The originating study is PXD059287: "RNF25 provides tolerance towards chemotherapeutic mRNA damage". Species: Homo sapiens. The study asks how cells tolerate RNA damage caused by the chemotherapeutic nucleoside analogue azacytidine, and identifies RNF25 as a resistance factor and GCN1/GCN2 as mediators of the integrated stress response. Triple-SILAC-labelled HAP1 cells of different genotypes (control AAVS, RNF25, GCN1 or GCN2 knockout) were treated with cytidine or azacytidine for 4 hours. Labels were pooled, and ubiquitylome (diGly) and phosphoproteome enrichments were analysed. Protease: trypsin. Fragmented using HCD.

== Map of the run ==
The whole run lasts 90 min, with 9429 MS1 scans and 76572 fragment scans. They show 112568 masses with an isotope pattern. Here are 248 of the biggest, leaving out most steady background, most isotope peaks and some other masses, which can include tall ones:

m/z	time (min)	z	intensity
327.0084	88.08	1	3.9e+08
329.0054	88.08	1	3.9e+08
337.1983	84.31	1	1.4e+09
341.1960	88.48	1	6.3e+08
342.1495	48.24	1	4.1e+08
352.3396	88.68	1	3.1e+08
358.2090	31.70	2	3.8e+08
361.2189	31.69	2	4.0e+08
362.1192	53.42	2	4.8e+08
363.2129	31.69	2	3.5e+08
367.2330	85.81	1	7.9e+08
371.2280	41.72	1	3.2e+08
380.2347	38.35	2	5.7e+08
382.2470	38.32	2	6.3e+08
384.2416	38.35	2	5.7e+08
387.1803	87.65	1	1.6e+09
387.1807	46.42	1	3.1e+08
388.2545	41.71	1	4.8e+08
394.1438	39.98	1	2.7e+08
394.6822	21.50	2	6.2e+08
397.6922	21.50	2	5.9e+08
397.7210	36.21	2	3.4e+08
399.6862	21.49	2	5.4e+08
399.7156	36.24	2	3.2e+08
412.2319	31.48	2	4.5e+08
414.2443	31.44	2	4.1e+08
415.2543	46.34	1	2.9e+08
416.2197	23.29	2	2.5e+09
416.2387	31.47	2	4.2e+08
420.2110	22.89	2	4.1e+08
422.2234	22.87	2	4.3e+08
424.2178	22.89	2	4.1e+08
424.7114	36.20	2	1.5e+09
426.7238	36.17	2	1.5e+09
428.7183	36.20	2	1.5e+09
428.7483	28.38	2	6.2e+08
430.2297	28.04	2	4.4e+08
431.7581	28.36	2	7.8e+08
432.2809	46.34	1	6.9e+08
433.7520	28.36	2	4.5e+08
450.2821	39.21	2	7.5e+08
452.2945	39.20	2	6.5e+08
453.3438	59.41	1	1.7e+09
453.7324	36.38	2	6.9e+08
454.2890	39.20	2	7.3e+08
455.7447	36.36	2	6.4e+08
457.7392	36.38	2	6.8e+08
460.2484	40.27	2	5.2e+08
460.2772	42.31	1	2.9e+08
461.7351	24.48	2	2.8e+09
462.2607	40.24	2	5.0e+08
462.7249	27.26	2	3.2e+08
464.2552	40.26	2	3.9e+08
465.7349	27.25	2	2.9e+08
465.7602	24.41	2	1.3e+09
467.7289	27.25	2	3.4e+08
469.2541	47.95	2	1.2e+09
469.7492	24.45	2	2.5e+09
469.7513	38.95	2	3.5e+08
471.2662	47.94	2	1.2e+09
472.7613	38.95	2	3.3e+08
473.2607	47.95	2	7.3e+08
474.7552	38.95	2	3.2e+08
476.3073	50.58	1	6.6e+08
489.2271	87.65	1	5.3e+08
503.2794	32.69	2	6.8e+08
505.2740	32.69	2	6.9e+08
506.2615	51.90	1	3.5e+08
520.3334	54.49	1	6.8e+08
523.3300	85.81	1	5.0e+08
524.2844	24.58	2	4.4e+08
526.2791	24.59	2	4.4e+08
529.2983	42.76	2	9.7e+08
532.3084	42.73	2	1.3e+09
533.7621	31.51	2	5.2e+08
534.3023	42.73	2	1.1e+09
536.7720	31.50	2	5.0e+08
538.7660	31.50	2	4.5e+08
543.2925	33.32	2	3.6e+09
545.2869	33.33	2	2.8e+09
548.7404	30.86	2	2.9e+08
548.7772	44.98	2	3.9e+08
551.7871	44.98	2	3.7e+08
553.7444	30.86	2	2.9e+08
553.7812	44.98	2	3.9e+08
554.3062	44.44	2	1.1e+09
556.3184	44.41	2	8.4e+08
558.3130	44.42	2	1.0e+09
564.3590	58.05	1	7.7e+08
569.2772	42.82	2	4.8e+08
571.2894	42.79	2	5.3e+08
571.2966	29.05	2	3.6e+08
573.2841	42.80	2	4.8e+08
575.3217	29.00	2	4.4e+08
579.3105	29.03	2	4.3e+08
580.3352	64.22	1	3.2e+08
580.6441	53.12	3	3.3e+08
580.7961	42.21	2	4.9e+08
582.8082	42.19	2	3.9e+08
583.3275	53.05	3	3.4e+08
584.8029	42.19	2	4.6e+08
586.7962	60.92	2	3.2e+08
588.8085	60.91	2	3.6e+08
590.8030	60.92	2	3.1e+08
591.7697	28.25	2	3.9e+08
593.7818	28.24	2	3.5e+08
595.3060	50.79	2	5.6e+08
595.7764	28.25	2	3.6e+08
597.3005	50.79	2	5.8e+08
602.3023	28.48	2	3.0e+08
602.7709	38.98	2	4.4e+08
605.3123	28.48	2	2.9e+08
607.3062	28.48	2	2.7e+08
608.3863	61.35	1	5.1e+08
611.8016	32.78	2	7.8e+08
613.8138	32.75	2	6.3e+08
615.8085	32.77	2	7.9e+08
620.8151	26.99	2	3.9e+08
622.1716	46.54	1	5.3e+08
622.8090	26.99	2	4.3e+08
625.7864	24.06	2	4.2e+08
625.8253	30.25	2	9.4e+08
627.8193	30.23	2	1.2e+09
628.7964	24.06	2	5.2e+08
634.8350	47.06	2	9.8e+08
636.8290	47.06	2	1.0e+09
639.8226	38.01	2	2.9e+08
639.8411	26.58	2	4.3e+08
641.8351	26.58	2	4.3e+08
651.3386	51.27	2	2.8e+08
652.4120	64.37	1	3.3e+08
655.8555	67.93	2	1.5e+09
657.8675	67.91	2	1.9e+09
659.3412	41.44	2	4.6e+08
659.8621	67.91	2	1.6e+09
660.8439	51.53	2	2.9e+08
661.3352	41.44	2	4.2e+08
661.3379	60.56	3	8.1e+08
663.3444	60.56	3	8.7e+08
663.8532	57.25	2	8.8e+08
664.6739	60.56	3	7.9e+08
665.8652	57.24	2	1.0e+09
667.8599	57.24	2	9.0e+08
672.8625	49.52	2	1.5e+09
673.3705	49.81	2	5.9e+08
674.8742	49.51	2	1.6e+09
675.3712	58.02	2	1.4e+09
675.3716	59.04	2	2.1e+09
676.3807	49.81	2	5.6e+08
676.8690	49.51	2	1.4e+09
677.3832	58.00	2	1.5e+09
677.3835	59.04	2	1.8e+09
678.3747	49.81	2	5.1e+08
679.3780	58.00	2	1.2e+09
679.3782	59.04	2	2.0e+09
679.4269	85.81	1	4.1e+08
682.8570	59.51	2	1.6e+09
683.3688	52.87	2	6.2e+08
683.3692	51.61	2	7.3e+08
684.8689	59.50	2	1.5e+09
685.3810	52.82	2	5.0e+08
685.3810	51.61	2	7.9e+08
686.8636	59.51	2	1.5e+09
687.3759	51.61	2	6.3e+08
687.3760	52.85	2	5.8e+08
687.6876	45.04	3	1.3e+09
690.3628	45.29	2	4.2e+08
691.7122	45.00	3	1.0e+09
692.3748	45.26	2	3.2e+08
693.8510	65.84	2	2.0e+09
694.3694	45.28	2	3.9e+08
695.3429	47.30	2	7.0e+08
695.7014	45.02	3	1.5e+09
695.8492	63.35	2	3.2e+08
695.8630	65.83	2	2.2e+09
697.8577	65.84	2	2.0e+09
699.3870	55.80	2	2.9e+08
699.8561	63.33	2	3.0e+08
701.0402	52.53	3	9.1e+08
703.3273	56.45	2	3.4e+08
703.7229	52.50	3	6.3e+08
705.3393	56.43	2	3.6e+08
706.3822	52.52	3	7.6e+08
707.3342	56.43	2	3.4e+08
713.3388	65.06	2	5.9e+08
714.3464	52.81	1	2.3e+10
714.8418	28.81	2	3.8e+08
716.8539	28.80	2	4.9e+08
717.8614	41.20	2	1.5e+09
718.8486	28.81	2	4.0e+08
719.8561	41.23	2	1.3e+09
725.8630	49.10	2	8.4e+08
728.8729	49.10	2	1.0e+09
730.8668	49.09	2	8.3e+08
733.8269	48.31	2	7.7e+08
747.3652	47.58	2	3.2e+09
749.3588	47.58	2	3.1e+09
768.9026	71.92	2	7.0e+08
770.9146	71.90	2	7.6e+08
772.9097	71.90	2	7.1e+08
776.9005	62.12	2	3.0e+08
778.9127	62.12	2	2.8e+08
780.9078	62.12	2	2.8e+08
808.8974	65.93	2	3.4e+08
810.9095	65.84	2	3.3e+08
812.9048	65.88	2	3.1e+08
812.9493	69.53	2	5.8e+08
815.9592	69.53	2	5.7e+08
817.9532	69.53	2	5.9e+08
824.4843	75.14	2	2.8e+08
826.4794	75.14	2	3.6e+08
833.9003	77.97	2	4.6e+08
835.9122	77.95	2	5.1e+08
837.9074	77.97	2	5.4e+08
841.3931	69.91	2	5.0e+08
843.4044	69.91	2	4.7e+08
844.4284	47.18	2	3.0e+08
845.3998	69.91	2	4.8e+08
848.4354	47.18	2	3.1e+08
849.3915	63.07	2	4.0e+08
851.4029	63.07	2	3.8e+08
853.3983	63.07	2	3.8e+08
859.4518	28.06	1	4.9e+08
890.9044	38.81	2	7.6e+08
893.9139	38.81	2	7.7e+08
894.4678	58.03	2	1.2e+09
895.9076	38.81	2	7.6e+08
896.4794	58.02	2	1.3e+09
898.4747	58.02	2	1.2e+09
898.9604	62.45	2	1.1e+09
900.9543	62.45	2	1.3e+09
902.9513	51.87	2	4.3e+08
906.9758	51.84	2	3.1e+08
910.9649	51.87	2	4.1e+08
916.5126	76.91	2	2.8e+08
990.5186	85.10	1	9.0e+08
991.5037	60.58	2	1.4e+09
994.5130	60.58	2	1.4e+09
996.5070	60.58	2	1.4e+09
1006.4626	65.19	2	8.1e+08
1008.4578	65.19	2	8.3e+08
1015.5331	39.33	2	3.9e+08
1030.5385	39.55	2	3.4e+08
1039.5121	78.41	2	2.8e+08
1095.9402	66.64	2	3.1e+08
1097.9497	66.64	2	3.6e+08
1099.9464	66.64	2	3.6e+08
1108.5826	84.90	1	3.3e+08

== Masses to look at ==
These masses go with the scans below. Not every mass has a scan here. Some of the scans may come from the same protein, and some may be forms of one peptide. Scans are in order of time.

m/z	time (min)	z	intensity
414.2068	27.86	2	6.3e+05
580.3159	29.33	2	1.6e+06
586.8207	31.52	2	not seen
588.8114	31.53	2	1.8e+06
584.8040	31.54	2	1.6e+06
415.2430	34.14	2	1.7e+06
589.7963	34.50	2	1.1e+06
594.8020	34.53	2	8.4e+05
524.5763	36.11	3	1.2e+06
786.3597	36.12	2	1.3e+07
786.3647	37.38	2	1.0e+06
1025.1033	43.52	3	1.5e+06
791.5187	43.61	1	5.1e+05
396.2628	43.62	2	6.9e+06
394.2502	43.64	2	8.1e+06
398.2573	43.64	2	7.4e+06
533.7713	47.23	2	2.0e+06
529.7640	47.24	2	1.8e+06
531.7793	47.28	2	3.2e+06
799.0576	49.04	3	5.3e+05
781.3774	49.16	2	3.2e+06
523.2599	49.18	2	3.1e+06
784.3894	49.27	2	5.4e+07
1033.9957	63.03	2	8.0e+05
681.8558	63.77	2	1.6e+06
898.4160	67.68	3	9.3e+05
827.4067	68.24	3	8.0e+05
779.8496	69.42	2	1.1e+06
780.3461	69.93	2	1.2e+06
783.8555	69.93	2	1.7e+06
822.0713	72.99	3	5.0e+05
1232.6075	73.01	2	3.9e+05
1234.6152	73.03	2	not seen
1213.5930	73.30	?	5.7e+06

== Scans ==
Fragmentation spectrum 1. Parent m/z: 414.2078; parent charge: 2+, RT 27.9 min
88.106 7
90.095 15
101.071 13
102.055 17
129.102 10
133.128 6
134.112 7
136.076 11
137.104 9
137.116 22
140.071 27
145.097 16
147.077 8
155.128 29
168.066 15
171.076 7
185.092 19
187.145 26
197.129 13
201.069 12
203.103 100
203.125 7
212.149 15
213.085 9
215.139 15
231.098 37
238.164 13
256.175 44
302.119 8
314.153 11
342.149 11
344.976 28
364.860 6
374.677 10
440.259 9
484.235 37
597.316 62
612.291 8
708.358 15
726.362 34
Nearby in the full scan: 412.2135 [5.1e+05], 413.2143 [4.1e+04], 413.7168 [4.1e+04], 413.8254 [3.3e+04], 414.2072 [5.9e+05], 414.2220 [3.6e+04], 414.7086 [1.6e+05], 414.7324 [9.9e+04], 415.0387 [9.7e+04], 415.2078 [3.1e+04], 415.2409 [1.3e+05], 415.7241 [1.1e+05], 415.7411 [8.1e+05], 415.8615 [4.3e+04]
Candidate: TELDSPR[Label:13C(6)15N(4)]
Confidence: 0.90
Interpreted peaks:
m/z 484.24: y4
m/z 597.32: y5
m/z 726.36: y6
m/z 231.10: b2
m/z 708.36: y6-H2O
m/z 213.09: b2-H2O
m/z 203.10: a2
m/z 102.06: imm(E)

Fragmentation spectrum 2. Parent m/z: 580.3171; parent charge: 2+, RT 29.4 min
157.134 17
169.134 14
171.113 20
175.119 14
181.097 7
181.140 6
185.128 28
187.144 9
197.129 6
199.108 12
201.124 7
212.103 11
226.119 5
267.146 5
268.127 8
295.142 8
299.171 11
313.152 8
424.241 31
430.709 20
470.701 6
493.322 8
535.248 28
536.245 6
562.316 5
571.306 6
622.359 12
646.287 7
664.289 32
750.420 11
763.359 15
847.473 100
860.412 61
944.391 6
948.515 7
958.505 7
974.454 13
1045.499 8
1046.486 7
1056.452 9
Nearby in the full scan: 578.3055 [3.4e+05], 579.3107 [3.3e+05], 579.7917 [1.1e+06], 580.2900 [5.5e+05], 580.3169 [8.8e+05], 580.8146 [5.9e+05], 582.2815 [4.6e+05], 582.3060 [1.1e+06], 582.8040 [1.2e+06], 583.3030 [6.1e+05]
Candidate: GGPTPQEAIQR[Label:13C(6)]
Confidence: 0.90
Interpreted peaks:
m/z 181.14: y1
m/z 493.32: y4
m/z 622.36: y5
m/z 750.42: y6
m/z 847.47: y7
m/z 424.24: y7^2+
m/z 948.52: y8
m/z 212.10: b3
m/z 313.15: b4
m/z 295.14: b4-H2O
m/z 571.31: precursor-H2O^2+

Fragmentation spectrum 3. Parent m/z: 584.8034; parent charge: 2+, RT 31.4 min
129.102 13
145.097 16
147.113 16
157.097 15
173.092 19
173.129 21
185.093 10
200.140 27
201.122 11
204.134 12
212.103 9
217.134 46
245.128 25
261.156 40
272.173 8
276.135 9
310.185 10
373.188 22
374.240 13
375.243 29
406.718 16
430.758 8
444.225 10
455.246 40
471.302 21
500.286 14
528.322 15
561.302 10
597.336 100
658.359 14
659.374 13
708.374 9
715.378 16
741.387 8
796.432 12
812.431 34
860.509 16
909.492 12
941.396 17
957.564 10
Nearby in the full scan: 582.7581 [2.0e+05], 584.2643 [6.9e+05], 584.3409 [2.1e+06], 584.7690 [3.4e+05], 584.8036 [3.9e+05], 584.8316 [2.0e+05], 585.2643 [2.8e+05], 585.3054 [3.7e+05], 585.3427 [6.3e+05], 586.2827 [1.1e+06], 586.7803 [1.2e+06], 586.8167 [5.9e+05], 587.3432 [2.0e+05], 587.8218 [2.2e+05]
Candidate: TASPPGPPPYGK
Confidence: 0.99
Interpreted peaks:
m/z 147.11: y1
m/z 204.13: y2
m/z 561.30: y5
m/z 658.36: y6
m/z 715.38: y7
m/z 812.43: y8
m/z 406.72: y8^2+
m/z 909.49: y9
m/z 455.25: y9^2+
m/z 173.09: b2
m/z 129.10: y1-H2O
m/z 145.10: a2

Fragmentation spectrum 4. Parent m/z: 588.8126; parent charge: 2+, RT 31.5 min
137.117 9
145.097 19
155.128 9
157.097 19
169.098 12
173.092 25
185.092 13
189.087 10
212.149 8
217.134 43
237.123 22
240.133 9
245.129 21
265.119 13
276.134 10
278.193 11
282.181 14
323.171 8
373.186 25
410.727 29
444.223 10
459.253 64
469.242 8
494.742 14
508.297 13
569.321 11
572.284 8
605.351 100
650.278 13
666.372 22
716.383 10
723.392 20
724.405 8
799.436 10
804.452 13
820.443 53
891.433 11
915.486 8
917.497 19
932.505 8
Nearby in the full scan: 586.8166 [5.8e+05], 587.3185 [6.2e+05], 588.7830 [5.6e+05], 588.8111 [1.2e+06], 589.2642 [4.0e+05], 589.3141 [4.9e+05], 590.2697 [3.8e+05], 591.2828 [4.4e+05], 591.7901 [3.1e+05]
Against scan 3, the neutral mass is about 8.02 Da heavier. Recurring here: that scan's b2. Moved by the same mass: that scan's y1 to 155.13, y2 to 212.15, y5 to 569.32, y6 to 666.37, y7 to 723.39.
Candidate: TASPPGPPPYGK[Label:13C(6)15N(2)]
Confidence: 0.99
Interpreted peaks:
m/z 155.13: y1
m/z 212.15: y2
m/z 569.32: y5
m/z 666.37: y6
m/z 723.39: y7
m/z 820.44: y8
m/z 410.73: y8^2+
m/z 917.50: y9
m/z 459.25: y9^2+
m/z 173.09: b2
m/z 137.12: y1-H2O
m/z 145.10: a2

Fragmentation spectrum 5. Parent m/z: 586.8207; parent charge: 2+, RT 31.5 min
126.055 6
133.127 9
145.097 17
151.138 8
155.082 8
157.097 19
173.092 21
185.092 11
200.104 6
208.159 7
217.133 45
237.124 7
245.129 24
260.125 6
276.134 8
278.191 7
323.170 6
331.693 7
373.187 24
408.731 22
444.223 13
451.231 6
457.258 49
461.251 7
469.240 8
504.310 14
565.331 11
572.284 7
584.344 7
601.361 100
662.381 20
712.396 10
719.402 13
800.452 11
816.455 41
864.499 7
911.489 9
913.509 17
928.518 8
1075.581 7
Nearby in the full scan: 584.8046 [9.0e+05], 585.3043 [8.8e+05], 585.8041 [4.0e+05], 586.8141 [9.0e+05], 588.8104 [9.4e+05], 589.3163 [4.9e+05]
Compared with scan 3, the neutral mass is about 4.03 Da heavier. The peaks in common include that scan's b2. Shifted by that mass, divided by the ion's charge: scan 3's y5 to 565.33, y6 to 662.38, y7 to 719.40, y8 to 816.46, y8^2+ to 408.73.
Candidate: TASPPGPPPYGK[Label:2H(4)]
Confidence: 0.99
Interpreted peaks:
m/z 151.14: y1
m/z 208.16: y2
m/z 565.33: y5
m/z 662.38: y6
m/z 331.69: y6^2+
m/z 719.40: y7
m/z 816.46: y8
m/z 408.73: y8^2+
m/z 913.51: y9
m/z 457.26: y9^2+
m/z 173.09: b2
m/z 260.13: b3
m/z 133.13: y1-H2O
m/z 155.08: b2-H2O
m/z 145.10: a2

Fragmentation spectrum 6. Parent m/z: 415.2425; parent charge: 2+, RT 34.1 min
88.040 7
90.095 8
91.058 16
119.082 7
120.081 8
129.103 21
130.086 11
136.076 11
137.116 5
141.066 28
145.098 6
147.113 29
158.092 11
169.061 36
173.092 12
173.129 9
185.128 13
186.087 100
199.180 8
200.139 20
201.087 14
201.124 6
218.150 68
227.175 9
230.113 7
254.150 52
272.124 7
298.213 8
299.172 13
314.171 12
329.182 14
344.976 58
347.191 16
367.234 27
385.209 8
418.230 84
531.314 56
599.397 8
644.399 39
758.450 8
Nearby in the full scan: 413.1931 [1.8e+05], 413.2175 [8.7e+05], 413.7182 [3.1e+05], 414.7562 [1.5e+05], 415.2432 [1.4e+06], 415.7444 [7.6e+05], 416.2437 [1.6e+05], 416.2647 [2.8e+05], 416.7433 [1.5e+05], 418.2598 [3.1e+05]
Candidate: SPVKAEAK
Confidence: 0.98
Interpreted peaks:
m/z 147.11: y1
m/z 218.15: y2
m/z 347.19: y3
m/z 418.23: y4
m/z 129.10: y1-H2O
m/z 130.09: y1-NH3
m/z 200.14: y2-H2O
m/z 201.12: y2-NH3
m/z 329.18: y3-H2O
m/z 272.12: internal-AEA

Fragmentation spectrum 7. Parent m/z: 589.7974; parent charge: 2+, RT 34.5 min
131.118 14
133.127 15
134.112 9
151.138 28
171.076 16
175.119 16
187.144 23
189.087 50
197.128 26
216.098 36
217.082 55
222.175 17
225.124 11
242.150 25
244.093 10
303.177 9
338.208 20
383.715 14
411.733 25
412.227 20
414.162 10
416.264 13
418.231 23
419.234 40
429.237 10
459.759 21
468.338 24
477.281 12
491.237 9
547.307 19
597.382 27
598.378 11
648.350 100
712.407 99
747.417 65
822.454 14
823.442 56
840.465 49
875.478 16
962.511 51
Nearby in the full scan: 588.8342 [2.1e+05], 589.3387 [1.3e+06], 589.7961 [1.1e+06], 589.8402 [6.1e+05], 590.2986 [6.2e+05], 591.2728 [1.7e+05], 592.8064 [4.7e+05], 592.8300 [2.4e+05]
Candidate: SESQVTMLQR
Confidence: 0.99
Interpreted peaks:
m/z 175.12: y1
m/z 303.18: y2
m/z 416.26: y3
m/z 547.31: y4
m/z 648.35: y5
m/z 747.42: y6
m/z 875.48: y7
m/z 962.51: y8
m/z 217.08: b2
m/z 429.24: y7-H2O^2+
m/z 414.16: b4-H2O
m/z 189.09: a2

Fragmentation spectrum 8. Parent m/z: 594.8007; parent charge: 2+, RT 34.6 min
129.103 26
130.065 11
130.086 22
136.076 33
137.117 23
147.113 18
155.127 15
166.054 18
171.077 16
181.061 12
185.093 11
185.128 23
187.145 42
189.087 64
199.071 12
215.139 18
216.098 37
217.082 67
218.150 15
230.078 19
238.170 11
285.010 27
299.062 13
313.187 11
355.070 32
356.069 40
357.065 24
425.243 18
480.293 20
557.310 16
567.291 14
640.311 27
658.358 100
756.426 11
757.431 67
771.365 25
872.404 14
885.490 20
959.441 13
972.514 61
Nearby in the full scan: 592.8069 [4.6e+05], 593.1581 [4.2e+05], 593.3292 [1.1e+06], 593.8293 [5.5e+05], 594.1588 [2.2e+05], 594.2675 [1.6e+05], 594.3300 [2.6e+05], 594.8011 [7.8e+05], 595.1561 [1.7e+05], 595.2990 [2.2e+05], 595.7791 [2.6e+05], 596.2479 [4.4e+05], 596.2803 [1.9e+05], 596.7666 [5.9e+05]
Against scan 7, the neutral mass is about 10.01 Da heavier. The peaks in common include that scan's b2. Moved by the same mass: that scan's y1 to 185.13, y2 to 313.19, y4 to 557.31, y5 to 658.36, y6 to 757.43.
Candidate: SESQVTMLQR[Label:13C(6)15N(4)]
Confidence: 0.99
Interpreted peaks:
m/z 185.13: y1
m/z 313.19: y2
m/z 557.31: y4
m/z 658.36: y5
m/z 757.43: y6
m/z 885.49: y7
m/z 972.51: y8
m/z 217.08: b2
m/z 199.07: b2-H2O
m/z 189.09: a2
m/z 216.10: internal-SQ

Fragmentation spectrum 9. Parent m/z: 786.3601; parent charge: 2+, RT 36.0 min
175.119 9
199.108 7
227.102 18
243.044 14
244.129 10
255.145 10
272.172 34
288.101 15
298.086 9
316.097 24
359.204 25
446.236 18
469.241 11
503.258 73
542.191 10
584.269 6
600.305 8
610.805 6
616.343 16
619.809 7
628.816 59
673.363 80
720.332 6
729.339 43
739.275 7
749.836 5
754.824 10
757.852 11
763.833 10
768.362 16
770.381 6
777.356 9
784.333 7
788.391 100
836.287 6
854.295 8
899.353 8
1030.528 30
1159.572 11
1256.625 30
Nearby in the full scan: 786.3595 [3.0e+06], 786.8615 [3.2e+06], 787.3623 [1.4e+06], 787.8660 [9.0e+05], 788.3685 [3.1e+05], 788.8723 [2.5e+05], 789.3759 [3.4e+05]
Candidate: C[+125.0477]SPEK[+114.0429]DGLGSSPR
Confidence: 0.90
Interpreted peaks:
m/z 175.12: y1
m/z 272.17: y2
m/z 359.20: y3
m/z 446.24: y4
m/z 503.26: y5
m/z 616.34: y6
m/z 673.36: y7
m/z 788.39: y8
m/z 1030.53: y9
m/z 1159.57: y10
m/z 1256.63: y11
m/z 628.82: y11^2+
m/z 316.10: b2
m/z 542.19: b4
m/z 784.33: b5
m/z 899.35: b6
m/z 255.15: y2-NH3
m/z 770.38: y8-H2O
m/z 619.81: y11-H2O^2+
m/z 298.09: b2-H2O
m/z 288.10: a2
m/z 777.36: precursor-H2O^2+
m/z 199.11: internal-PE-CO
m/z 227.10: internal-PE
m/z 469.24: internal-PEK[+114.0429]
m/z 584.27: internal-PEK[+114.0429]D

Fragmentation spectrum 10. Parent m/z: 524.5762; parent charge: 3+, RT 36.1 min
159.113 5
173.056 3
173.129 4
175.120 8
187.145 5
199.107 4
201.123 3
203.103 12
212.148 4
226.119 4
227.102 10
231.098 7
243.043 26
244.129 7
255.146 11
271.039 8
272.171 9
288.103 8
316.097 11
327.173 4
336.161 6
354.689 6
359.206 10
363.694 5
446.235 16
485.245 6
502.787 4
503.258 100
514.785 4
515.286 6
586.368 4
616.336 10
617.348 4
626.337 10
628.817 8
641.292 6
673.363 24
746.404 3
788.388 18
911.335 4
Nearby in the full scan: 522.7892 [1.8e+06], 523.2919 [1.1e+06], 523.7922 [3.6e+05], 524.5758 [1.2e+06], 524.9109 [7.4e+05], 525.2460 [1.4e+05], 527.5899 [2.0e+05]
The same neutral mass as scan 9, in a different charge state and at about the same time. The peaks in common include that scan's y2, y3, y4, y5, y6, y7, y8 and y11^2+.
Candidate: C[+125.0477]SPEK[+114.0429]DGLGSSPR
Confidence: 0.90
Interpreted peaks:
m/z 175.12: y1
m/z 272.17: y2
m/z 359.21: y3
m/z 446.24: y4
m/z 503.26: y5
m/z 616.34: y6
m/z 673.36: y7
m/z 788.39: y8
m/z 628.82: y11^2+
m/z 316.10: b2
m/z 255.15: y2-NH3
m/z 485.25: y5-H2O
m/z 288.10: a2
m/z 173.06: internal-DG
m/z 199.11: internal-PE-CO
m/z 227.10: internal-PE
m/z 641.29: internal-PEK[+114.0429]DG

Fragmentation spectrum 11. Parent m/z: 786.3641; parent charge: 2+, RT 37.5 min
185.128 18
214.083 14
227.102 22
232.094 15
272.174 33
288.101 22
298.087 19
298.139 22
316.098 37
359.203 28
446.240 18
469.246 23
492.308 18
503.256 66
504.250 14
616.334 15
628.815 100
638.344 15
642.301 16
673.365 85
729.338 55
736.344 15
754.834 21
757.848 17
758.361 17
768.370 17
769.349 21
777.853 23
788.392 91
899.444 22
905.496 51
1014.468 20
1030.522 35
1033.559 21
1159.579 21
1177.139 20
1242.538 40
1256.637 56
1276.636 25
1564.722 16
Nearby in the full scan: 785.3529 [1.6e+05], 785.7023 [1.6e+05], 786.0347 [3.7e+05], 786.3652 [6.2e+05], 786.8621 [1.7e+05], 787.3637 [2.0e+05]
The same neutral mass as scan 10, at another charge. The peaks in common include that scan's y2, y3, y4, y5, y6, y7, y8 and y11^2+.
Candidate: C[+125.0477]SPEK[+114.0429]DGLGSSPR
Confidence: 0.90
Interpreted peaks:
m/z 272.17: y2
m/z 359.20: y3
m/z 446.24: y4
m/z 503.26: y5
m/z 616.33: y6
m/z 673.37: y7
m/z 788.39: y8
m/z 1030.52: y9
m/z 1159.58: y10
m/z 1256.64: y11
m/z 628.82: y11^2+
m/z 316.10: b2
m/z 298.09: b2-H2O
m/z 288.10: a2
m/z 777.85: precursor-NH3^2+
m/z 214.08: internal-GSS-H2O
m/z 227.10: internal-PE
m/z 232.09: internal-GSS
m/z 469.25: internal-PEK[+114.0429]

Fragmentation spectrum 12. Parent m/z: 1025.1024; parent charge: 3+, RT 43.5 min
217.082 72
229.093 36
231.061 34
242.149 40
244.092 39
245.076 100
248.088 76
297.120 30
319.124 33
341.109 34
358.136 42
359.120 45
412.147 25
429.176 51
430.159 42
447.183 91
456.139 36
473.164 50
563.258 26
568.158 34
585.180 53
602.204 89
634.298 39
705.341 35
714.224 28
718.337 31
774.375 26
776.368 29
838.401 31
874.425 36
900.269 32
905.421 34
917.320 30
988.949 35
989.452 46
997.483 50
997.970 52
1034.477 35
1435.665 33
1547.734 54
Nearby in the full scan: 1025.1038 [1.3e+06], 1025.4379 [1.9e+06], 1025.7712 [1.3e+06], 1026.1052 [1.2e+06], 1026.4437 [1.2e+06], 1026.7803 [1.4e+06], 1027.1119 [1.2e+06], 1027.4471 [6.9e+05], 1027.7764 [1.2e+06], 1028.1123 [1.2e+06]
Candidate: DENNEEDAYPDNVHAAAEEK[GG]SAIQAND
Confidence: 0.90
Interpreted peaks:
m/z 248.09: y2
m/z 319.12: y3
m/z 447.18: y4
m/z 718.34: y7
m/z 245.08: b2
m/z 359.12: b3
m/z 473.16: b4
m/z 602.20: b5
m/z 917.32: b8
m/z 231.06: y2-NH3
m/z 429.18: y4-H2O
m/z 430.16: y4-NH3
m/z 988.95: y18-NH3^2+
m/z 341.11: b3-H2O
m/z 456.14: b4-NH3
m/z 585.18: b5-NH3
m/z 714.22: b6-NH3
m/z 217.08: a2
m/z 229.09: internal-NN
m/z 242.15: internal-IQ
m/z 244.09: internal-EN
m/z 358.14: internal-ENN
m/z 563.26: internal-PDNVH
m/z 634.30: internal-PDNVHA
m/z 989.45: y18-NH3^2+ isotope

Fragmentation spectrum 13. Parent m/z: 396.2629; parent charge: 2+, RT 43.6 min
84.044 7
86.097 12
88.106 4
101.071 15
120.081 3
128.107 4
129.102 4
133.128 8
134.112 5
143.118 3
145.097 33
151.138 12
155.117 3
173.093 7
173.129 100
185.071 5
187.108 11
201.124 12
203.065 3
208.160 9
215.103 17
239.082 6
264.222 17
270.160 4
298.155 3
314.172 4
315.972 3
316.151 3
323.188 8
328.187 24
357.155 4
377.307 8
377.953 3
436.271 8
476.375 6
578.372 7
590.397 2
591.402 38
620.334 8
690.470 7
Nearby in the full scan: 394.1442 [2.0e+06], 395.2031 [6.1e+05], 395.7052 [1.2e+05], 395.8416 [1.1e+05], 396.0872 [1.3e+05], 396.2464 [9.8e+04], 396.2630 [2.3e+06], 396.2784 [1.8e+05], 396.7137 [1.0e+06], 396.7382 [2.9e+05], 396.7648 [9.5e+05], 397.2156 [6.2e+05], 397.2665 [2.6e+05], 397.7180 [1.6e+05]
Candidate: TVDVLLK[Label:2H(4)]
Confidence: 0.99
Interpreted peaks:
m/z 151.14: y1
m/z 264.22: y2
m/z 377.31: y3
m/z 476.38: y4
m/z 591.40: y5
m/z 690.47: y6
m/z 201.12: b2
m/z 316.15: b3
m/z 133.13: y1-H2O
m/z 134.11: y1-NH3
m/z 173.13: a2
m/z 187.11: internal-VD-CO
m/z 215.10: internal-VD
m/z 314.17: internal-VDV
m/z 328.19: internal-DVL
m/z 86.10: imm(L/I)

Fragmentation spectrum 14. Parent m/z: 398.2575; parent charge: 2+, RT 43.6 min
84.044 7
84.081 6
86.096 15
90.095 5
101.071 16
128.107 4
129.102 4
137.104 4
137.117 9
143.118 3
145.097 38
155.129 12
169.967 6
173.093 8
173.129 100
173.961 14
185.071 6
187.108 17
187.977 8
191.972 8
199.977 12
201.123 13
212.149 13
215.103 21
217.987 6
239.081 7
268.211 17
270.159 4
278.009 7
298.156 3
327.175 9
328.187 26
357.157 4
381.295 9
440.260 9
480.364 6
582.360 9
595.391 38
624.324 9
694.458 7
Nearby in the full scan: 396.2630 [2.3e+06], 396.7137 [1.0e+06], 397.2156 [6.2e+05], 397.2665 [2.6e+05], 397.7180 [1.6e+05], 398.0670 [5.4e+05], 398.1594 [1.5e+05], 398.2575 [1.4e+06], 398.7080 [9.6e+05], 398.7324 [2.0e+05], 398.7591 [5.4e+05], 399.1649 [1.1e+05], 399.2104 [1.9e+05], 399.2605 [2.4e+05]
Relative to scan 13, this peptide measures about 3.99 Da heavier. Recurring here: that scan's b2. Moved by the same mass: that scan's y1 to 155.13, y2 to 268.21, y3 to 381.30, y4 to 480.36, y5 to 595.39.
Candidate: TVDVLLK[Label:13C(6)15N(2)]
Confidence: 0.99
Interpreted peaks:
m/z 155.13: y1
m/z 268.21: y2
m/z 381.30: y3
m/z 480.36: y4
m/z 595.39: y5
m/z 694.46: y6
m/z 201.12: b2
m/z 137.12: y1-H2O
m/z 173.13: a2
m/z 187.11: internal-VD-CO
m/z 215.10: internal-VD
m/z 328.19: internal-DVL
m/z 86.10: imm(L/I)

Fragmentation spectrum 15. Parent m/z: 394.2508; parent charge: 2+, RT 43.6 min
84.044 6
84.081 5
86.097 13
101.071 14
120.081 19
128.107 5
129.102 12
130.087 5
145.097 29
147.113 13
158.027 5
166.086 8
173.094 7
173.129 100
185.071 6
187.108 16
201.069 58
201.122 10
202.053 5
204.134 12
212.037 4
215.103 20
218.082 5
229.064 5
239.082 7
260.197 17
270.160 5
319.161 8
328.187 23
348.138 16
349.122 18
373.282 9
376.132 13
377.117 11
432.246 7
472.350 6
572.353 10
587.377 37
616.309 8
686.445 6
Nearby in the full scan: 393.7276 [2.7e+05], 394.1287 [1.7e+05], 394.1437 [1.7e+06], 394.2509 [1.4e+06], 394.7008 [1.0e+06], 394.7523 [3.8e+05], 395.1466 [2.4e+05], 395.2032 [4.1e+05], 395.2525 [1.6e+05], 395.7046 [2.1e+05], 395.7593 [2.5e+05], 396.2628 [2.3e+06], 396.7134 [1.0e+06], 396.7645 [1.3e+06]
Against scan 13, this peptide measures about 4.02 Da lighter. Recurring here: scan 13's b2. Shifted by that mass: that scan's y1 to 147.11, y2 to 260.20, y3 to 373.28, y4 to 472.35, y5 to 587.38.
Candidate: TVDVLLK
Confidence: 0.99
Interpreted peaks:
m/z 147.11: y1
m/z 260.20: y2
m/z 373.28: y3
m/z 472.35: y4
m/z 587.38: y5
m/z 686.45: y6
m/z 201.12: b2
m/z 129.10: y1-H2O
m/z 130.09: y1-NH3
m/z 173.13: a2
m/z 328.19: internal-DVL
m/z 84.08: imm(K-NH3)
m/z 86.10: imm(L/I)

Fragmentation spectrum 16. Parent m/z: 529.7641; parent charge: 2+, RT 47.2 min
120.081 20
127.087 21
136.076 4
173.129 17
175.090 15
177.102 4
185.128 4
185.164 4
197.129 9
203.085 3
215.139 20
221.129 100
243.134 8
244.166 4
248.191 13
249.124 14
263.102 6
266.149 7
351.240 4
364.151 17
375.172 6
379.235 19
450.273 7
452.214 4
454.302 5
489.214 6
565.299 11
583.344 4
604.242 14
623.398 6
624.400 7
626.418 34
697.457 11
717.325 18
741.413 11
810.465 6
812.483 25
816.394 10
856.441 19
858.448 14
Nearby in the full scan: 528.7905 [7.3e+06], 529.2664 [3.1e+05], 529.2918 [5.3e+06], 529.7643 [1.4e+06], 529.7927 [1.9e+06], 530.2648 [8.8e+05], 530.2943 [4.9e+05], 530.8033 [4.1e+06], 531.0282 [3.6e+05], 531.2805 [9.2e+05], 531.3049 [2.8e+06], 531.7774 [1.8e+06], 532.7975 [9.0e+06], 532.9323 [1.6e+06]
Candidate: ELVLDNC[+125.0477]K
Confidence: 0.90
Interpreted peaks:
m/z 375.17: y2
m/z 489.21: y3
m/z 604.24: y4
m/z 717.33: y5
m/z 816.39: y6
m/z 243.13: b2
m/z 215.14: a2

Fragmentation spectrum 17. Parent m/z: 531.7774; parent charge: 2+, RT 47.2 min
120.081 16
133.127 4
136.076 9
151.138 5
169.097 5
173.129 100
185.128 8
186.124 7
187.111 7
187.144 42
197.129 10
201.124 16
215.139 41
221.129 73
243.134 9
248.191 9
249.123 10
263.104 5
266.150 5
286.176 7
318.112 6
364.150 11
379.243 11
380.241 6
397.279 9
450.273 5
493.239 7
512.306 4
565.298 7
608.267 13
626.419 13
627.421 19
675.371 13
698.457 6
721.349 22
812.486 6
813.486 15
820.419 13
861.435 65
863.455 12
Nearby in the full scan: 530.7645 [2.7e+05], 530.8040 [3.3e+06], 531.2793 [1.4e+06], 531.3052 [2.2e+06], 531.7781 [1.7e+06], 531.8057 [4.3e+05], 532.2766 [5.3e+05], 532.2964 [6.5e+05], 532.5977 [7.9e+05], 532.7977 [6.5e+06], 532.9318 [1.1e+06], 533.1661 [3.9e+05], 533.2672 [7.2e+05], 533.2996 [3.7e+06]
Relative to scan 16, the neutral mass is about 4.03 Da heavier. The peaks in common include that scan's b2. Shifted by that mass: scan 16's y3 to 493.24, y4 to 608.27, y5 to 721.35, y6 to 820.42.
Candidate: ELVLDNC[+125.0477]K[+4.0251]
Confidence: 0.85
Interpreted peaks:
m/z 151.14: y1
m/z 493.24: y3
m/z 608.27: y4
m/z 721.35: y5
m/z 820.42: y6
m/z 243.13: b2
m/z 133.13: y1-H2O
m/z 215.14: a2

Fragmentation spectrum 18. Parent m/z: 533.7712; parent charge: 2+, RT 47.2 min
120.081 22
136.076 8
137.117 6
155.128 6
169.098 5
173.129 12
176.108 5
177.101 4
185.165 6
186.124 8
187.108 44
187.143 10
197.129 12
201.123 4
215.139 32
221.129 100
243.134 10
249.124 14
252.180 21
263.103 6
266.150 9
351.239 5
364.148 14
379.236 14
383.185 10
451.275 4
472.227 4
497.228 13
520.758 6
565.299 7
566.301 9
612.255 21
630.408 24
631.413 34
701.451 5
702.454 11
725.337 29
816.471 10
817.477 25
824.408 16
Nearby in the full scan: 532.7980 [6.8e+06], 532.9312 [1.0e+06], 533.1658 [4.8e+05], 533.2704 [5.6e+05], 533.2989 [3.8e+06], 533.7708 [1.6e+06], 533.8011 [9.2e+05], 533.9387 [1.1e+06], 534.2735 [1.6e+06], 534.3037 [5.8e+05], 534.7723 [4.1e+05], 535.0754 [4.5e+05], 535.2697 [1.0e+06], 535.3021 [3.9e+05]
Against scan 16, the neutral mass is about 8.01 Da heavier. Recurring here: that scan's b2. Moved by the same mass: that scan's y2 to 383.19, y3 to 497.23, y4 to 612.26, y5 to 725.34, y6 to 824.41.
Candidate: ELVLDNC[+125.0477]K[+8.0142]
Confidence: 0.90
Interpreted peaks:
m/z 155.13: y1
m/z 383.19: y2
m/z 497.23: y3
m/z 612.26: y4
m/z 725.34: y5
m/z 824.41: y6
m/z 243.13: b2
m/z 137.12: y1-H2O
m/z 215.14: a2

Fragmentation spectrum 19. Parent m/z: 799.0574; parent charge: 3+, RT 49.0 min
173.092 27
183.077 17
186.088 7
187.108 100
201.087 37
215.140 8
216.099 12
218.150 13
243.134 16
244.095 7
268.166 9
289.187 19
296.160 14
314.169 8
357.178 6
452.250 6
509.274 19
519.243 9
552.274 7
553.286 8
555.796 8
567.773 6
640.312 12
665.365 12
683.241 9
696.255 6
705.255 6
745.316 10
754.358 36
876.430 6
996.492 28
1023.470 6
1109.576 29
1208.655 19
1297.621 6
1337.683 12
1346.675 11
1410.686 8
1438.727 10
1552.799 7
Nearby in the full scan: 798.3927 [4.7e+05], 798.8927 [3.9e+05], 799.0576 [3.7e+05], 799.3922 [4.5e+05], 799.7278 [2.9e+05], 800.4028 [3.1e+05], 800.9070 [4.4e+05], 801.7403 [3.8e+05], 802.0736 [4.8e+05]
Candidate: EALENANTNTEVLK[GG]NMGYAAK
Confidence: 0.99
Interpreted peaks:
m/z 218.15: y2
m/z 289.19: y3
m/z 452.25: y4
m/z 509.27: y5
m/z 640.31: y6
m/z 754.36: y7
m/z 996.49: y8
m/z 1109.58: y9
m/z 1208.66: y10
m/z 1337.68: y11
m/z 1438.73: y12
m/z 1552.80: y13
m/z 201.09: b2
m/z 314.17: b3
m/z 183.08: b2-H2O
m/z 296.16: b3-H2O
m/z 173.09: a2
m/z 186.09: internal-NA
m/z 215.14: internal-LE-CO
m/z 216.10: internal-NT
m/z 243.13: internal-LE
m/z 244.10: internal-EN
m/z 357.18: internal-LEN

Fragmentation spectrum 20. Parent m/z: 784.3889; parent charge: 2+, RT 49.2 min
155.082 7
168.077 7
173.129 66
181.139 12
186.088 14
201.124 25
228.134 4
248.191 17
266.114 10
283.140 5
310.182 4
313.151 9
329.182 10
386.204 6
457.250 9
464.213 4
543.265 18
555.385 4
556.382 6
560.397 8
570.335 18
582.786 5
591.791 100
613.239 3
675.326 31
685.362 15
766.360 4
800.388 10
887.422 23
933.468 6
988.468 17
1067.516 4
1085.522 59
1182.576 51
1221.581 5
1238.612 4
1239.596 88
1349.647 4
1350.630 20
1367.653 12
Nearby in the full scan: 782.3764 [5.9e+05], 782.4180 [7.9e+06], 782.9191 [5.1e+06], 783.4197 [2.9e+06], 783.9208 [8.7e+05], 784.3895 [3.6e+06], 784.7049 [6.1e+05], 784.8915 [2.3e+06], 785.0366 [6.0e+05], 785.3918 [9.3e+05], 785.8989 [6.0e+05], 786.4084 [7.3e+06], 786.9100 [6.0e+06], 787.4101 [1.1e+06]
Candidate: TVQGPPTSDDIFER[Label:13C(6)]
Confidence: 0.99
Interpreted peaks:
m/z 181.14: y1
m/z 310.18: y2
m/z 457.25: y3
m/z 570.34: y4
m/z 685.36: y5
m/z 800.39: y6
m/z 887.42: y7
m/z 988.47: y8
m/z 1085.52: y9
m/z 543.27: y9^2+
m/z 1182.58: y10
m/z 591.79: y10^2+
m/z 1239.60: y11
m/z 1367.65: y12
m/z 201.12: b2
m/z 329.18: b3
m/z 386.20: b4
m/z 1067.52: y9-H2O
m/z 582.79: y10-H2O^2+
m/z 1221.58: y11-H2O
m/z 1349.65: y12-H2O
m/z 1350.63: y12-NH3
m/z 675.33: y12-H2O^2+
m/z 173.13: a2
m/z 155.08: internal-GP
m/z 186.09: internal-QG
m/z 228.13: internal-VQ
m/z 283.14: internal-QGP

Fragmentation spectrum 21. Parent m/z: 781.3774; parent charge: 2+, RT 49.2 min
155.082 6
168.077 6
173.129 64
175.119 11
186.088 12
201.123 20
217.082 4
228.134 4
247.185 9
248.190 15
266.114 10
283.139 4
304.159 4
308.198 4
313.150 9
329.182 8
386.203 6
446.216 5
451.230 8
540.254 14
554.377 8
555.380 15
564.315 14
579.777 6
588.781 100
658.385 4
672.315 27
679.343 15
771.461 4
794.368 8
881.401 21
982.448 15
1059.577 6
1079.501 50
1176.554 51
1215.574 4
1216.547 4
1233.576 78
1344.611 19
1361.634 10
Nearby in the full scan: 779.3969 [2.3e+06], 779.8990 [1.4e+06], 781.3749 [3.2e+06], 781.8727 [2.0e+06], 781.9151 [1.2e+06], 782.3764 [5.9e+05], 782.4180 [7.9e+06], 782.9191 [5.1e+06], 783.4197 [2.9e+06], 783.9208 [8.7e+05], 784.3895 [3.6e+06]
Compared with scan 20, this peptide measures about 6.02 Da lighter. The peaks in common include that scan's b2, b3 and b4. Shifted by that mass: that scan's y1 to 175.12, y2 to 304.16, y3 to 451.23, y4 to 564.32, y5 to 679.34.
Candidate: TVQGPPTSDDIFER
Confidence: 0.99
Interpreted peaks:
m/z 175.12: y1
m/z 304.16: y2
m/z 451.23: y3
m/z 564.32: y4
m/z 679.34: y5
m/z 794.37: y6
m/z 881.40: y7
m/z 982.45: y8
m/z 1079.50: y9
m/z 540.25: y9^2+
m/z 1176.55: y10
m/z 588.78: y10^2+
m/z 1233.58: y11
m/z 1361.63: y12
m/z 201.12: b2
m/z 329.18: b3
m/z 386.20: b4
m/z 579.78: y10-H2O^2+
m/z 1215.57: y11-H2O
m/z 1216.55: y11-NH3
m/z 1344.61: y12-NH3
m/z 672.32: y12-H2O^2+
m/z 173.13: a2
m/z 155.08: internal-GP
m/z 186.09: internal-QG
m/z 228.13: internal-VQ
m/z 283.14: internal-QGP

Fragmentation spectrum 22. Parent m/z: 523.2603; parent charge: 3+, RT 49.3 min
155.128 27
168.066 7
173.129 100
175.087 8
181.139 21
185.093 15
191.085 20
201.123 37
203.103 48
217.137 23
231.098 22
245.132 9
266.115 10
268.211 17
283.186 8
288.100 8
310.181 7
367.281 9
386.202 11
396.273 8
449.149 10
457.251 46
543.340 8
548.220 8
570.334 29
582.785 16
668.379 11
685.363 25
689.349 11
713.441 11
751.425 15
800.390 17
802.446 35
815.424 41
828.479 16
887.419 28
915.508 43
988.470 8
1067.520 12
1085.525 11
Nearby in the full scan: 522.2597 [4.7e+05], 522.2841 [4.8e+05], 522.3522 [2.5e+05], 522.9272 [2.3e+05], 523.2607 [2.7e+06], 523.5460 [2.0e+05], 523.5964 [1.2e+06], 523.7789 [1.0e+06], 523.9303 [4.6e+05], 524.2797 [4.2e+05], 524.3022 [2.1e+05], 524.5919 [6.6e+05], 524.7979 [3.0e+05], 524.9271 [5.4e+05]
The same neutral mass as scan 20, at another charge and at about the same time. The peaks in common include scan 20's y2, y3, y4, y5, y6, y7, y8 and y9.
Candidate: TVQGPPTSDDIFER[Label:13C(6)]
Confidence: 0.99
Interpreted peaks:
m/z 181.14: y1
m/z 310.18: y2
m/z 457.25: y3
m/z 570.33: y4
m/z 685.36: y5
m/z 800.39: y6
m/z 887.42: y7
m/z 988.47: y8
m/z 1085.53: y9
m/z 201.12: b2
m/z 386.20: b4
m/z 1067.52: y9-H2O
m/z 582.79: y10-H2O^2+
m/z 173.13: a2

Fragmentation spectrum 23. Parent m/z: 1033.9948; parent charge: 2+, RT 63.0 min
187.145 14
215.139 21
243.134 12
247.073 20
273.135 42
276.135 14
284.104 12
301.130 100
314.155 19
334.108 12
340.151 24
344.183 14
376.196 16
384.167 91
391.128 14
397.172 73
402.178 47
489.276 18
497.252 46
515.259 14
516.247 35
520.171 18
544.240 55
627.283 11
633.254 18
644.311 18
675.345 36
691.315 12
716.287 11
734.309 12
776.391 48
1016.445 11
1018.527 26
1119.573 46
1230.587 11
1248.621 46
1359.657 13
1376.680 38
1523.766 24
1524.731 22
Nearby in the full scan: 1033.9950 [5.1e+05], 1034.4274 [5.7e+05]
Candidate: [Gln->pyro-Glu]-QDLGFFQETK[GG]TGELNSR
Confidence: 0.99
Interpreted peaks:
m/z 376.20: y3
m/z 489.28: y4
m/z 675.35: y6
m/z 776.39: y7
m/z 1018.53: y8
m/z 1119.57: y9
m/z 1248.62: y10
m/z 1376.68: y11
m/z 340.15: b3
m/z 397.17: b4
m/z 544.24: b5
m/z 691.32: b6
m/z 1359.66: y11-NH3
m/z 516.25: a5
m/z 215.14: internal-EL-CO
m/z 243.13: internal-EL
m/z 276.14: internal-FQ

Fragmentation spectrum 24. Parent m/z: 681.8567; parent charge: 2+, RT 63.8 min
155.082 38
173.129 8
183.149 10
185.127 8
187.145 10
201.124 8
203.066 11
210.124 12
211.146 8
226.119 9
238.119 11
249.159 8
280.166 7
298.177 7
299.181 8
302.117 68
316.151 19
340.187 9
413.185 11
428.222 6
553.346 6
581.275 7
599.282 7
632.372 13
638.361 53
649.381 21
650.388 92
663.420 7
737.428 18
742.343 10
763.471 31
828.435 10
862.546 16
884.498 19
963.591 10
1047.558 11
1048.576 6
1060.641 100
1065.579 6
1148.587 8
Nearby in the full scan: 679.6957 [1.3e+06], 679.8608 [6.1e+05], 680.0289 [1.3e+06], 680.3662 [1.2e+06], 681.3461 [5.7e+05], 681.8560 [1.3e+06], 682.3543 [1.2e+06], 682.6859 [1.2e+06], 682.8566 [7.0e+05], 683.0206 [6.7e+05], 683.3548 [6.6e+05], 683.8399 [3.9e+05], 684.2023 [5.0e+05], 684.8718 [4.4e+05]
Candidate: SDLYFVPLEGSK[Label:13C(6)15N(2)]
Confidence: 0.99
Interpreted peaks:
m/z 299.18: y3
m/z 428.22: y4
m/z 638.36: y6
m/z 737.43: y7
m/z 884.50: y8
m/z 1047.56: y9
m/z 203.07: b2
m/z 316.15: b3

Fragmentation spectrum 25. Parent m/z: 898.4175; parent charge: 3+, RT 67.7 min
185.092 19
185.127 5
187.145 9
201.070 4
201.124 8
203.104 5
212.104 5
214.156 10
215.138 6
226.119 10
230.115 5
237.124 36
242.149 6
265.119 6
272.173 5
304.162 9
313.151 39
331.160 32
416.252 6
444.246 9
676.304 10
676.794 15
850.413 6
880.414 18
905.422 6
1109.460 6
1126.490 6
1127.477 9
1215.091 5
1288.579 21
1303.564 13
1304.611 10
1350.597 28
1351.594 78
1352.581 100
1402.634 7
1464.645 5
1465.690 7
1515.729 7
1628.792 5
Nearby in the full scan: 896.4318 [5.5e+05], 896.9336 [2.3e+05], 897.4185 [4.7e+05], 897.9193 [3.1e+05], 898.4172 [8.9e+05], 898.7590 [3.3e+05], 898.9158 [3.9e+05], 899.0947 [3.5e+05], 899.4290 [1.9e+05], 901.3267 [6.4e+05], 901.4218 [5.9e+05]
Candidate: TYSWDNAQVILVGNKC[+125.0477]DLEDER
Confidence: 0.90
Interpreted peaks:
m/z 304.16: y2
m/z 331.16: y5^2+
m/z 1303.56: y10
m/z 1402.63: y11
m/z 1515.73: y12
m/z 1628.79: y13
m/z 1215.09: y20^2+
m/z 265.12: b2
m/z 237.12: a2

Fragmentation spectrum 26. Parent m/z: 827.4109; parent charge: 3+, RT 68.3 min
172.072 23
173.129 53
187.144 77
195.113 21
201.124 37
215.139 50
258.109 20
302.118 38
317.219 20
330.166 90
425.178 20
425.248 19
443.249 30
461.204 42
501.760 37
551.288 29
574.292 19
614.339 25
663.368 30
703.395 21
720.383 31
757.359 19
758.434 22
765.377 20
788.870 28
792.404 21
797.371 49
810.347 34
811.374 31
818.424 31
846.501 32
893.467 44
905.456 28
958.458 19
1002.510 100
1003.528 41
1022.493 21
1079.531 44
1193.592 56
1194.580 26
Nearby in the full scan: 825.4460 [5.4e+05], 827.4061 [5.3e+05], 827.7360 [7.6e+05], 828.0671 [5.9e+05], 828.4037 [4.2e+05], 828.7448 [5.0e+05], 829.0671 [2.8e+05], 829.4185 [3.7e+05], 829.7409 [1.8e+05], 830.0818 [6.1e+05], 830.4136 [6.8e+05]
Candidate: TLDLLAMEPGM[Oxidation]VNGETESSTAGLK
Confidence: 0.85
Interpreted peaks:
m/z 317.22: y3
m/z 663.37: y7
m/z 792.40: y8
m/z 893.47: y9
m/z 1022.49: y10
m/z 1079.53: y11
m/z 797.37: y16^2+
m/z 215.14: b2
m/z 330.17: b3
m/z 443.25: b4
m/z 765.38: y16-CH4SO^2+
m/z 788.87: y16-NH3^2+
m/z 425.25: b4-H2O
m/z 187.14: a2
m/z 302.12: internal-PGM[Oxidation]

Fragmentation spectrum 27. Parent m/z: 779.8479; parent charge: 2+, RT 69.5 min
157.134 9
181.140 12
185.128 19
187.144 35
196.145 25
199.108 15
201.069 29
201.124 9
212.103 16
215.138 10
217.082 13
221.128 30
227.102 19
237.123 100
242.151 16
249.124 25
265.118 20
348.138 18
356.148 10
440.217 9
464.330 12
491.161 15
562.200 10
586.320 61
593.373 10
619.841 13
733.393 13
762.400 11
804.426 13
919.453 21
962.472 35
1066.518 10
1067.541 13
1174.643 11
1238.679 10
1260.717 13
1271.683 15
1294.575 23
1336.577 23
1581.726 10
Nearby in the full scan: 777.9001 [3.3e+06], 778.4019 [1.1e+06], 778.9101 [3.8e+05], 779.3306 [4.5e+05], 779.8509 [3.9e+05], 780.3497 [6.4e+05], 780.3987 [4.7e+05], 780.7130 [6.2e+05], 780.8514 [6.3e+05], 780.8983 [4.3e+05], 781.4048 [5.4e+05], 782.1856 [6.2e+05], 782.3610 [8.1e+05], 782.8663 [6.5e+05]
Candidate: TYC[+125.0477]FDAFPNIDK
Confidence: 0.90
Interpreted peaks:
m/z 586.32: y5
m/z 733.39: y6
m/z 804.43: y7
m/z 919.45: y8
m/z 1066.52: y9
m/z 1294.58: y10
m/z 265.12: b2
m/z 237.12: a2
m/z 440.22: internal-PNID
m/z 491.16: internal-C[+125.0477]FD
m/z 562.20: internal-C[+125.0477]FDA

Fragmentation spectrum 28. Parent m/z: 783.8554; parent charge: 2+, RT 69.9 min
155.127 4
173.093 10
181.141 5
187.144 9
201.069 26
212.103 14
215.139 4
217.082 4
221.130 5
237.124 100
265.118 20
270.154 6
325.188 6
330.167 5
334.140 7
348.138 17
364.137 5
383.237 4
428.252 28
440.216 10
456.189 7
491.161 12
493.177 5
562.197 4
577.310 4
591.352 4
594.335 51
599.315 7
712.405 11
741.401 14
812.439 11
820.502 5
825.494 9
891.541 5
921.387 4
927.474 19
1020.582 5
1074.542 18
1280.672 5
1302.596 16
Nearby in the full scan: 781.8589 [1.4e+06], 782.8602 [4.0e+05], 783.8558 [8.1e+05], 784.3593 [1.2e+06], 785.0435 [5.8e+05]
Relative to scan 27, this peptide measures about 8.02 Da heavier. The peaks in common include scan 27's b2. Moved by the same mass: that scan's y5 to 594.34, y6 to 741.40, y7 to 812.44, y8 to 927.47, y9 to 1074.54.
Candidate: TYC[+125.0477]FDAFPNIDK[+8.0142]
Confidence: 0.90
Interpreted peaks:
m/z 155.13: y1
m/z 270.15: y2
m/z 383.24: y3
m/z 594.34: y5
m/z 741.40: y6
m/z 812.44: y7
m/z 927.47: y8
m/z 1074.54: y9
m/z 1302.60: y10
m/z 265.12: b2
m/z 493.18: b3
m/z 577.31: y5-NH3
m/z 237.12: a2
m/z 212.10: internal-PN
m/z 325.19: internal-PNI
m/z 334.14: internal-FDA
m/z 440.22: internal-PNID
m/z 491.16: internal-C[+125.0477]FD
m/z 562.20: internal-C[+125.0477]FDA

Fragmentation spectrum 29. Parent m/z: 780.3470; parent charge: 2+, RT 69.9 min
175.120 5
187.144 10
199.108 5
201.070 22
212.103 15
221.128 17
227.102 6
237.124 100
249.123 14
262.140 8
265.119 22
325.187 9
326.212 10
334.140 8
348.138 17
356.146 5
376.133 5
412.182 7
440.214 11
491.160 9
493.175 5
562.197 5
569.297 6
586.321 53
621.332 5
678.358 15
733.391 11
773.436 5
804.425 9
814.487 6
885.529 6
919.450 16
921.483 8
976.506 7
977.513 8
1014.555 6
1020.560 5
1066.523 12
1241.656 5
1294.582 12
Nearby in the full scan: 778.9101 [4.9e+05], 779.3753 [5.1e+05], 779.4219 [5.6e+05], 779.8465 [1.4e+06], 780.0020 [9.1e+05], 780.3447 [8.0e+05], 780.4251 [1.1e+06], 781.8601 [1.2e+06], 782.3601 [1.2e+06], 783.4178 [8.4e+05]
Candidate: TYC[+125.0477]FDAFPNIDK isolated at M+1
Confidence: 0.90
Interpreted peaks:
m/z 262.14: y2
m/z 586.32: y5
m/z 733.39: y6
m/z 804.43: y7
m/z 919.45: y8
m/z 1066.52: y9
m/z 1294.58: y10
m/z 265.12: b2
m/z 493.18: b3
m/z 569.30: y5-NH3
m/z 237.12: a2
m/z 212.10: internal-PN
m/z 325.19: internal-PNI
m/z 334.14: internal-FDA
m/z 348.14: internal-C[+125.0477]F-CO
m/z 376.13: internal-C[+125.0477]F
m/z 440.21: internal-PNID
m/z 491.16: internal-C[+125.0477]FD
m/z 562.20: internal-C[+125.0477]FDA

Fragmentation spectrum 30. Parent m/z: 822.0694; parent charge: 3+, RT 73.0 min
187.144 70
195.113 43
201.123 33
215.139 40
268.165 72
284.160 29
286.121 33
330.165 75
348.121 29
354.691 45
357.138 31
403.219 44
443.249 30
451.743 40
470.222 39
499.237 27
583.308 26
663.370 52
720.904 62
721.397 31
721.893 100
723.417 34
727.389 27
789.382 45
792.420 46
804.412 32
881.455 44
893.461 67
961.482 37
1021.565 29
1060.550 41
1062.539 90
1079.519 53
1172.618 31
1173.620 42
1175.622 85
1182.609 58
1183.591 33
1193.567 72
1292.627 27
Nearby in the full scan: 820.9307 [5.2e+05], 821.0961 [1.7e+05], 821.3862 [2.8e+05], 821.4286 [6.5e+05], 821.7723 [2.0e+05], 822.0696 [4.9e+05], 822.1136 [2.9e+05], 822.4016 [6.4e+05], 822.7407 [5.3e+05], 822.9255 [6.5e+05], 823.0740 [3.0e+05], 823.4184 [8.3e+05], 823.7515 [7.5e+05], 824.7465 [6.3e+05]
Against scan 26, the neutral mass is about 16.02 Da lighter. Shared peaks include scan 26's b2, b3, b4, y7, y8, y9 and y11.
Candidate: TLDLLAMEPGMVNGETESSTAGLK
Confidence: 0.90
Interpreted peaks:
m/z 663.37: y7
m/z 792.42: y8
m/z 893.46: y9
m/z 1079.52: y11
m/z 1193.57: y12
m/z 1292.63: y13
m/z 789.38: y16^2+
m/z 215.14: b2
m/z 330.17: b3
m/z 443.25: b4
m/z 187.14: a2
m/z 286.12: internal-PGM
m/z 499.24: internal-PGMVN

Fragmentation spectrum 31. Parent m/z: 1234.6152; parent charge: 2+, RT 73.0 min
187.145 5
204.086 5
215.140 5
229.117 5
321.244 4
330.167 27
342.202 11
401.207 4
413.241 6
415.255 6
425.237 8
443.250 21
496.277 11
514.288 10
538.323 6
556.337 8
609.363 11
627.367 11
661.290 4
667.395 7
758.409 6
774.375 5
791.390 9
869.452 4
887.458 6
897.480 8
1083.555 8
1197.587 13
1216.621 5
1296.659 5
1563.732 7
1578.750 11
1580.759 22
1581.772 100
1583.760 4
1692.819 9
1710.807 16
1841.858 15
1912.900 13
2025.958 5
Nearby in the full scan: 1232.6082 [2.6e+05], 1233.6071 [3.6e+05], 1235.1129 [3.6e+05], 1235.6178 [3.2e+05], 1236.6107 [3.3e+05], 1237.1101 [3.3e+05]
Against scan 30, the neutral mass is about 4.03 Da heavier. Recurring here: scan 30's b2, b3 and b4. Shifted by that mass: that scan's y7 to 667.40, y9 to 897.48, y11 to 1083.56, y12 to 1197.59, y13 to 1296.66.
Candidate: TLDLLAMEPGMVNGETESSTAGLK[Label:2H(4)]
Confidence: 0.99
Interpreted peaks:
m/z 321.24: y3
m/z 667.40: y7
m/z 897.48: y9
m/z 1083.56: y11
m/z 1197.59: y12
m/z 1296.66: y13
m/z 1581.77: y16
m/z 791.39: y16^2+
m/z 1710.81: y17
m/z 1841.86: y18
m/z 1912.90: y19
m/z 2025.96: y20
m/z 215.14: b2
m/z 330.17: b3
m/z 443.25: b4
m/z 556.34: b5
m/z 627.37: b6
m/z 758.41: b7
m/z 887.46: b8
m/z 1563.73: y16-H2O
m/z 1692.82: y17-H2O
m/z 425.24: b4-H2O
m/z 538.32: b5-H2O
m/z 609.36: b6-H2O
m/z 869.45: b8-H2O
m/z 187.15: a2
m/z 415.26: a4
m/z 229.12: internal-LD
m/z 342.20: internal-LDL
m/z 413.24: internal-DLLA

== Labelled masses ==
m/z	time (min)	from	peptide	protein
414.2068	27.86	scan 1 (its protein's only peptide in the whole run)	TELDSPR[Label:13C(6)15N(4)]	RAD17 (or a close relative) (rests on one peptide)
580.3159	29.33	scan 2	GGPTPQEAIQR[Label:13C(6)]	CHMP4B
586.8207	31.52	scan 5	TASPPGPPPYGK[Label:2H(4)]	ATN1
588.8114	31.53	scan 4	TASPPGPPPYGK[Label:13C(6)15N(2)]	ATN1
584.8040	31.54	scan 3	TASPPGPPPYGK	ATN1
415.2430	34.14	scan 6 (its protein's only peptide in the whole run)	SPVKAEAK	NEFH (rests on one peptide)
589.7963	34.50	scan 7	SESQVTMLQR	SLC7A2
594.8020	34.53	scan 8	SESQVTMLQR[Label:13C(6)15N(4)]	SLC7A2
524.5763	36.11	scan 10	C[+125.0477]SPEK[+114.0429]DGLGSSPR	SLC7A2
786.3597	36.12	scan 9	C[+125.0477]SPEK[+114.0429]DGLGSSPR	SLC7A2
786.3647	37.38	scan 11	C[+125.0477]SPEK[+114.0429]DGLGSSPR	SLC7A2
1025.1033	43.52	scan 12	DENNEEDAYPDNVHAAAEEK[GG]SAIQAND	SLC7A2
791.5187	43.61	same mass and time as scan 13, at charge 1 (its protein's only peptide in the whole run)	TVDVLLK[Label:2H(4)]	BTAF1 (rests on one peptide)
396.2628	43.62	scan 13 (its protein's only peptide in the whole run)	TVDVLLK[Label:2H(4)]	BTAF1 (rests on one peptide)
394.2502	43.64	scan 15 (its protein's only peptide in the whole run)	TVDVLLK	BTAF1 (rests on one peptide)
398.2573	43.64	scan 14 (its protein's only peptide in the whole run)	TVDVLLK[Label:13C(6)15N(2)]	BTAF1 (rests on one peptide)
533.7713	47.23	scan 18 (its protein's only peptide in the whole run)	ELVLDNC[+125.0477]K[+8.0142]	ANP32B (rests on one peptide)
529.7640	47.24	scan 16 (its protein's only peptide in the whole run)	ELVLDNC[+125.0477]K	ANP32B (rests on one peptide)
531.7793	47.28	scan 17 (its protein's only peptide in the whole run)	ELVLDNC[+125.0477]K[+4.0251]	ANP32B (rests on one peptide)
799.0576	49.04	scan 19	EALENANTNTEVLK[GG]NMGYAAK	CHMP4B
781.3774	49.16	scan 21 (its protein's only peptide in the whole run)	TVQGPPTSDDIFER	OAT (rests on one peptide)
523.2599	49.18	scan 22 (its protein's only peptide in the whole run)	TVQGPPTSDDIFER[Label:13C(6)]	OAT (rests on one peptide)
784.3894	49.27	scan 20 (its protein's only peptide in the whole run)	TVQGPPTSDDIFER[Label:13C(6)]	OAT (rests on one peptide)
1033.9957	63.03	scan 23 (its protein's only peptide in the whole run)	[Gln->pyro-Glu]-QDLGFFQETK[GG]TGELNSR	TAP2 (rests on one peptide)
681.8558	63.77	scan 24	SDLYFVPLEGSK[Label:13C(6)15N(2)]	ATN1
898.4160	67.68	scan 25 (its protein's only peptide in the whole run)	TYSWDNAQVILVGNKC[+125.0477]DLEDER	RAB3D (rests on one peptide)
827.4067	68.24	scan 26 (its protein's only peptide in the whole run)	TLDLLAMEPGM[Oxidation]VNGETESSTAGLK	INTS8 (rests on one peptide)
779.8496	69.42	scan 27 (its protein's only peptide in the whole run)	TYC[+125.0477]FDAFPNIDK	ABHD17B (rests on one peptide)
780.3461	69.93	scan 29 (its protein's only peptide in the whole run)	TYC[+125.0477]FDAFPNIDK isolated at M+1	ABHD17B (rests on one peptide)
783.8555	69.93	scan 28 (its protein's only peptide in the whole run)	TYC[+125.0477]FDAFPNIDK[+8.0142]	ABHD17B (rests on one peptide)
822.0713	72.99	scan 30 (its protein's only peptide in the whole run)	TLDLLAMEPGMVNGETESSTAGLK	INTS8 (rests on one peptide)
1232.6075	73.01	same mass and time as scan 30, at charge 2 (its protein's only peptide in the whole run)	TLDLLAMEPGMVNGETESSTAGLK	INTS8 (rests on one peptide)
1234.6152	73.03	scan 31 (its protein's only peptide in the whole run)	TLDLLAMEPGMVNGETESSTAGLK[Label:2H(4)]	INTS8 (rests on one peptide)
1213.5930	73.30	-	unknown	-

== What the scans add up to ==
- Scans 2 and 19: 2 peptides of Charged multivesicular body protein 4b (CHMP4B, Q9H444). These scans cover residues 18-28 and 94-114 of its 224 residues.
- Scans 3, 4, 5 and 24: 2 peptides of Atrophin-1 (ATN1, P54259). These scans cover residues 630-641 and 780-791 of its 1190 residues.
- Scans 7, 8, 9, 10, 11 and 12: 3 peptides of Cationic amino acid transporter 2 (SLC7A2, P52569). These scans cover residues 445-457, 462-471 and 613-639 of its 658 residues.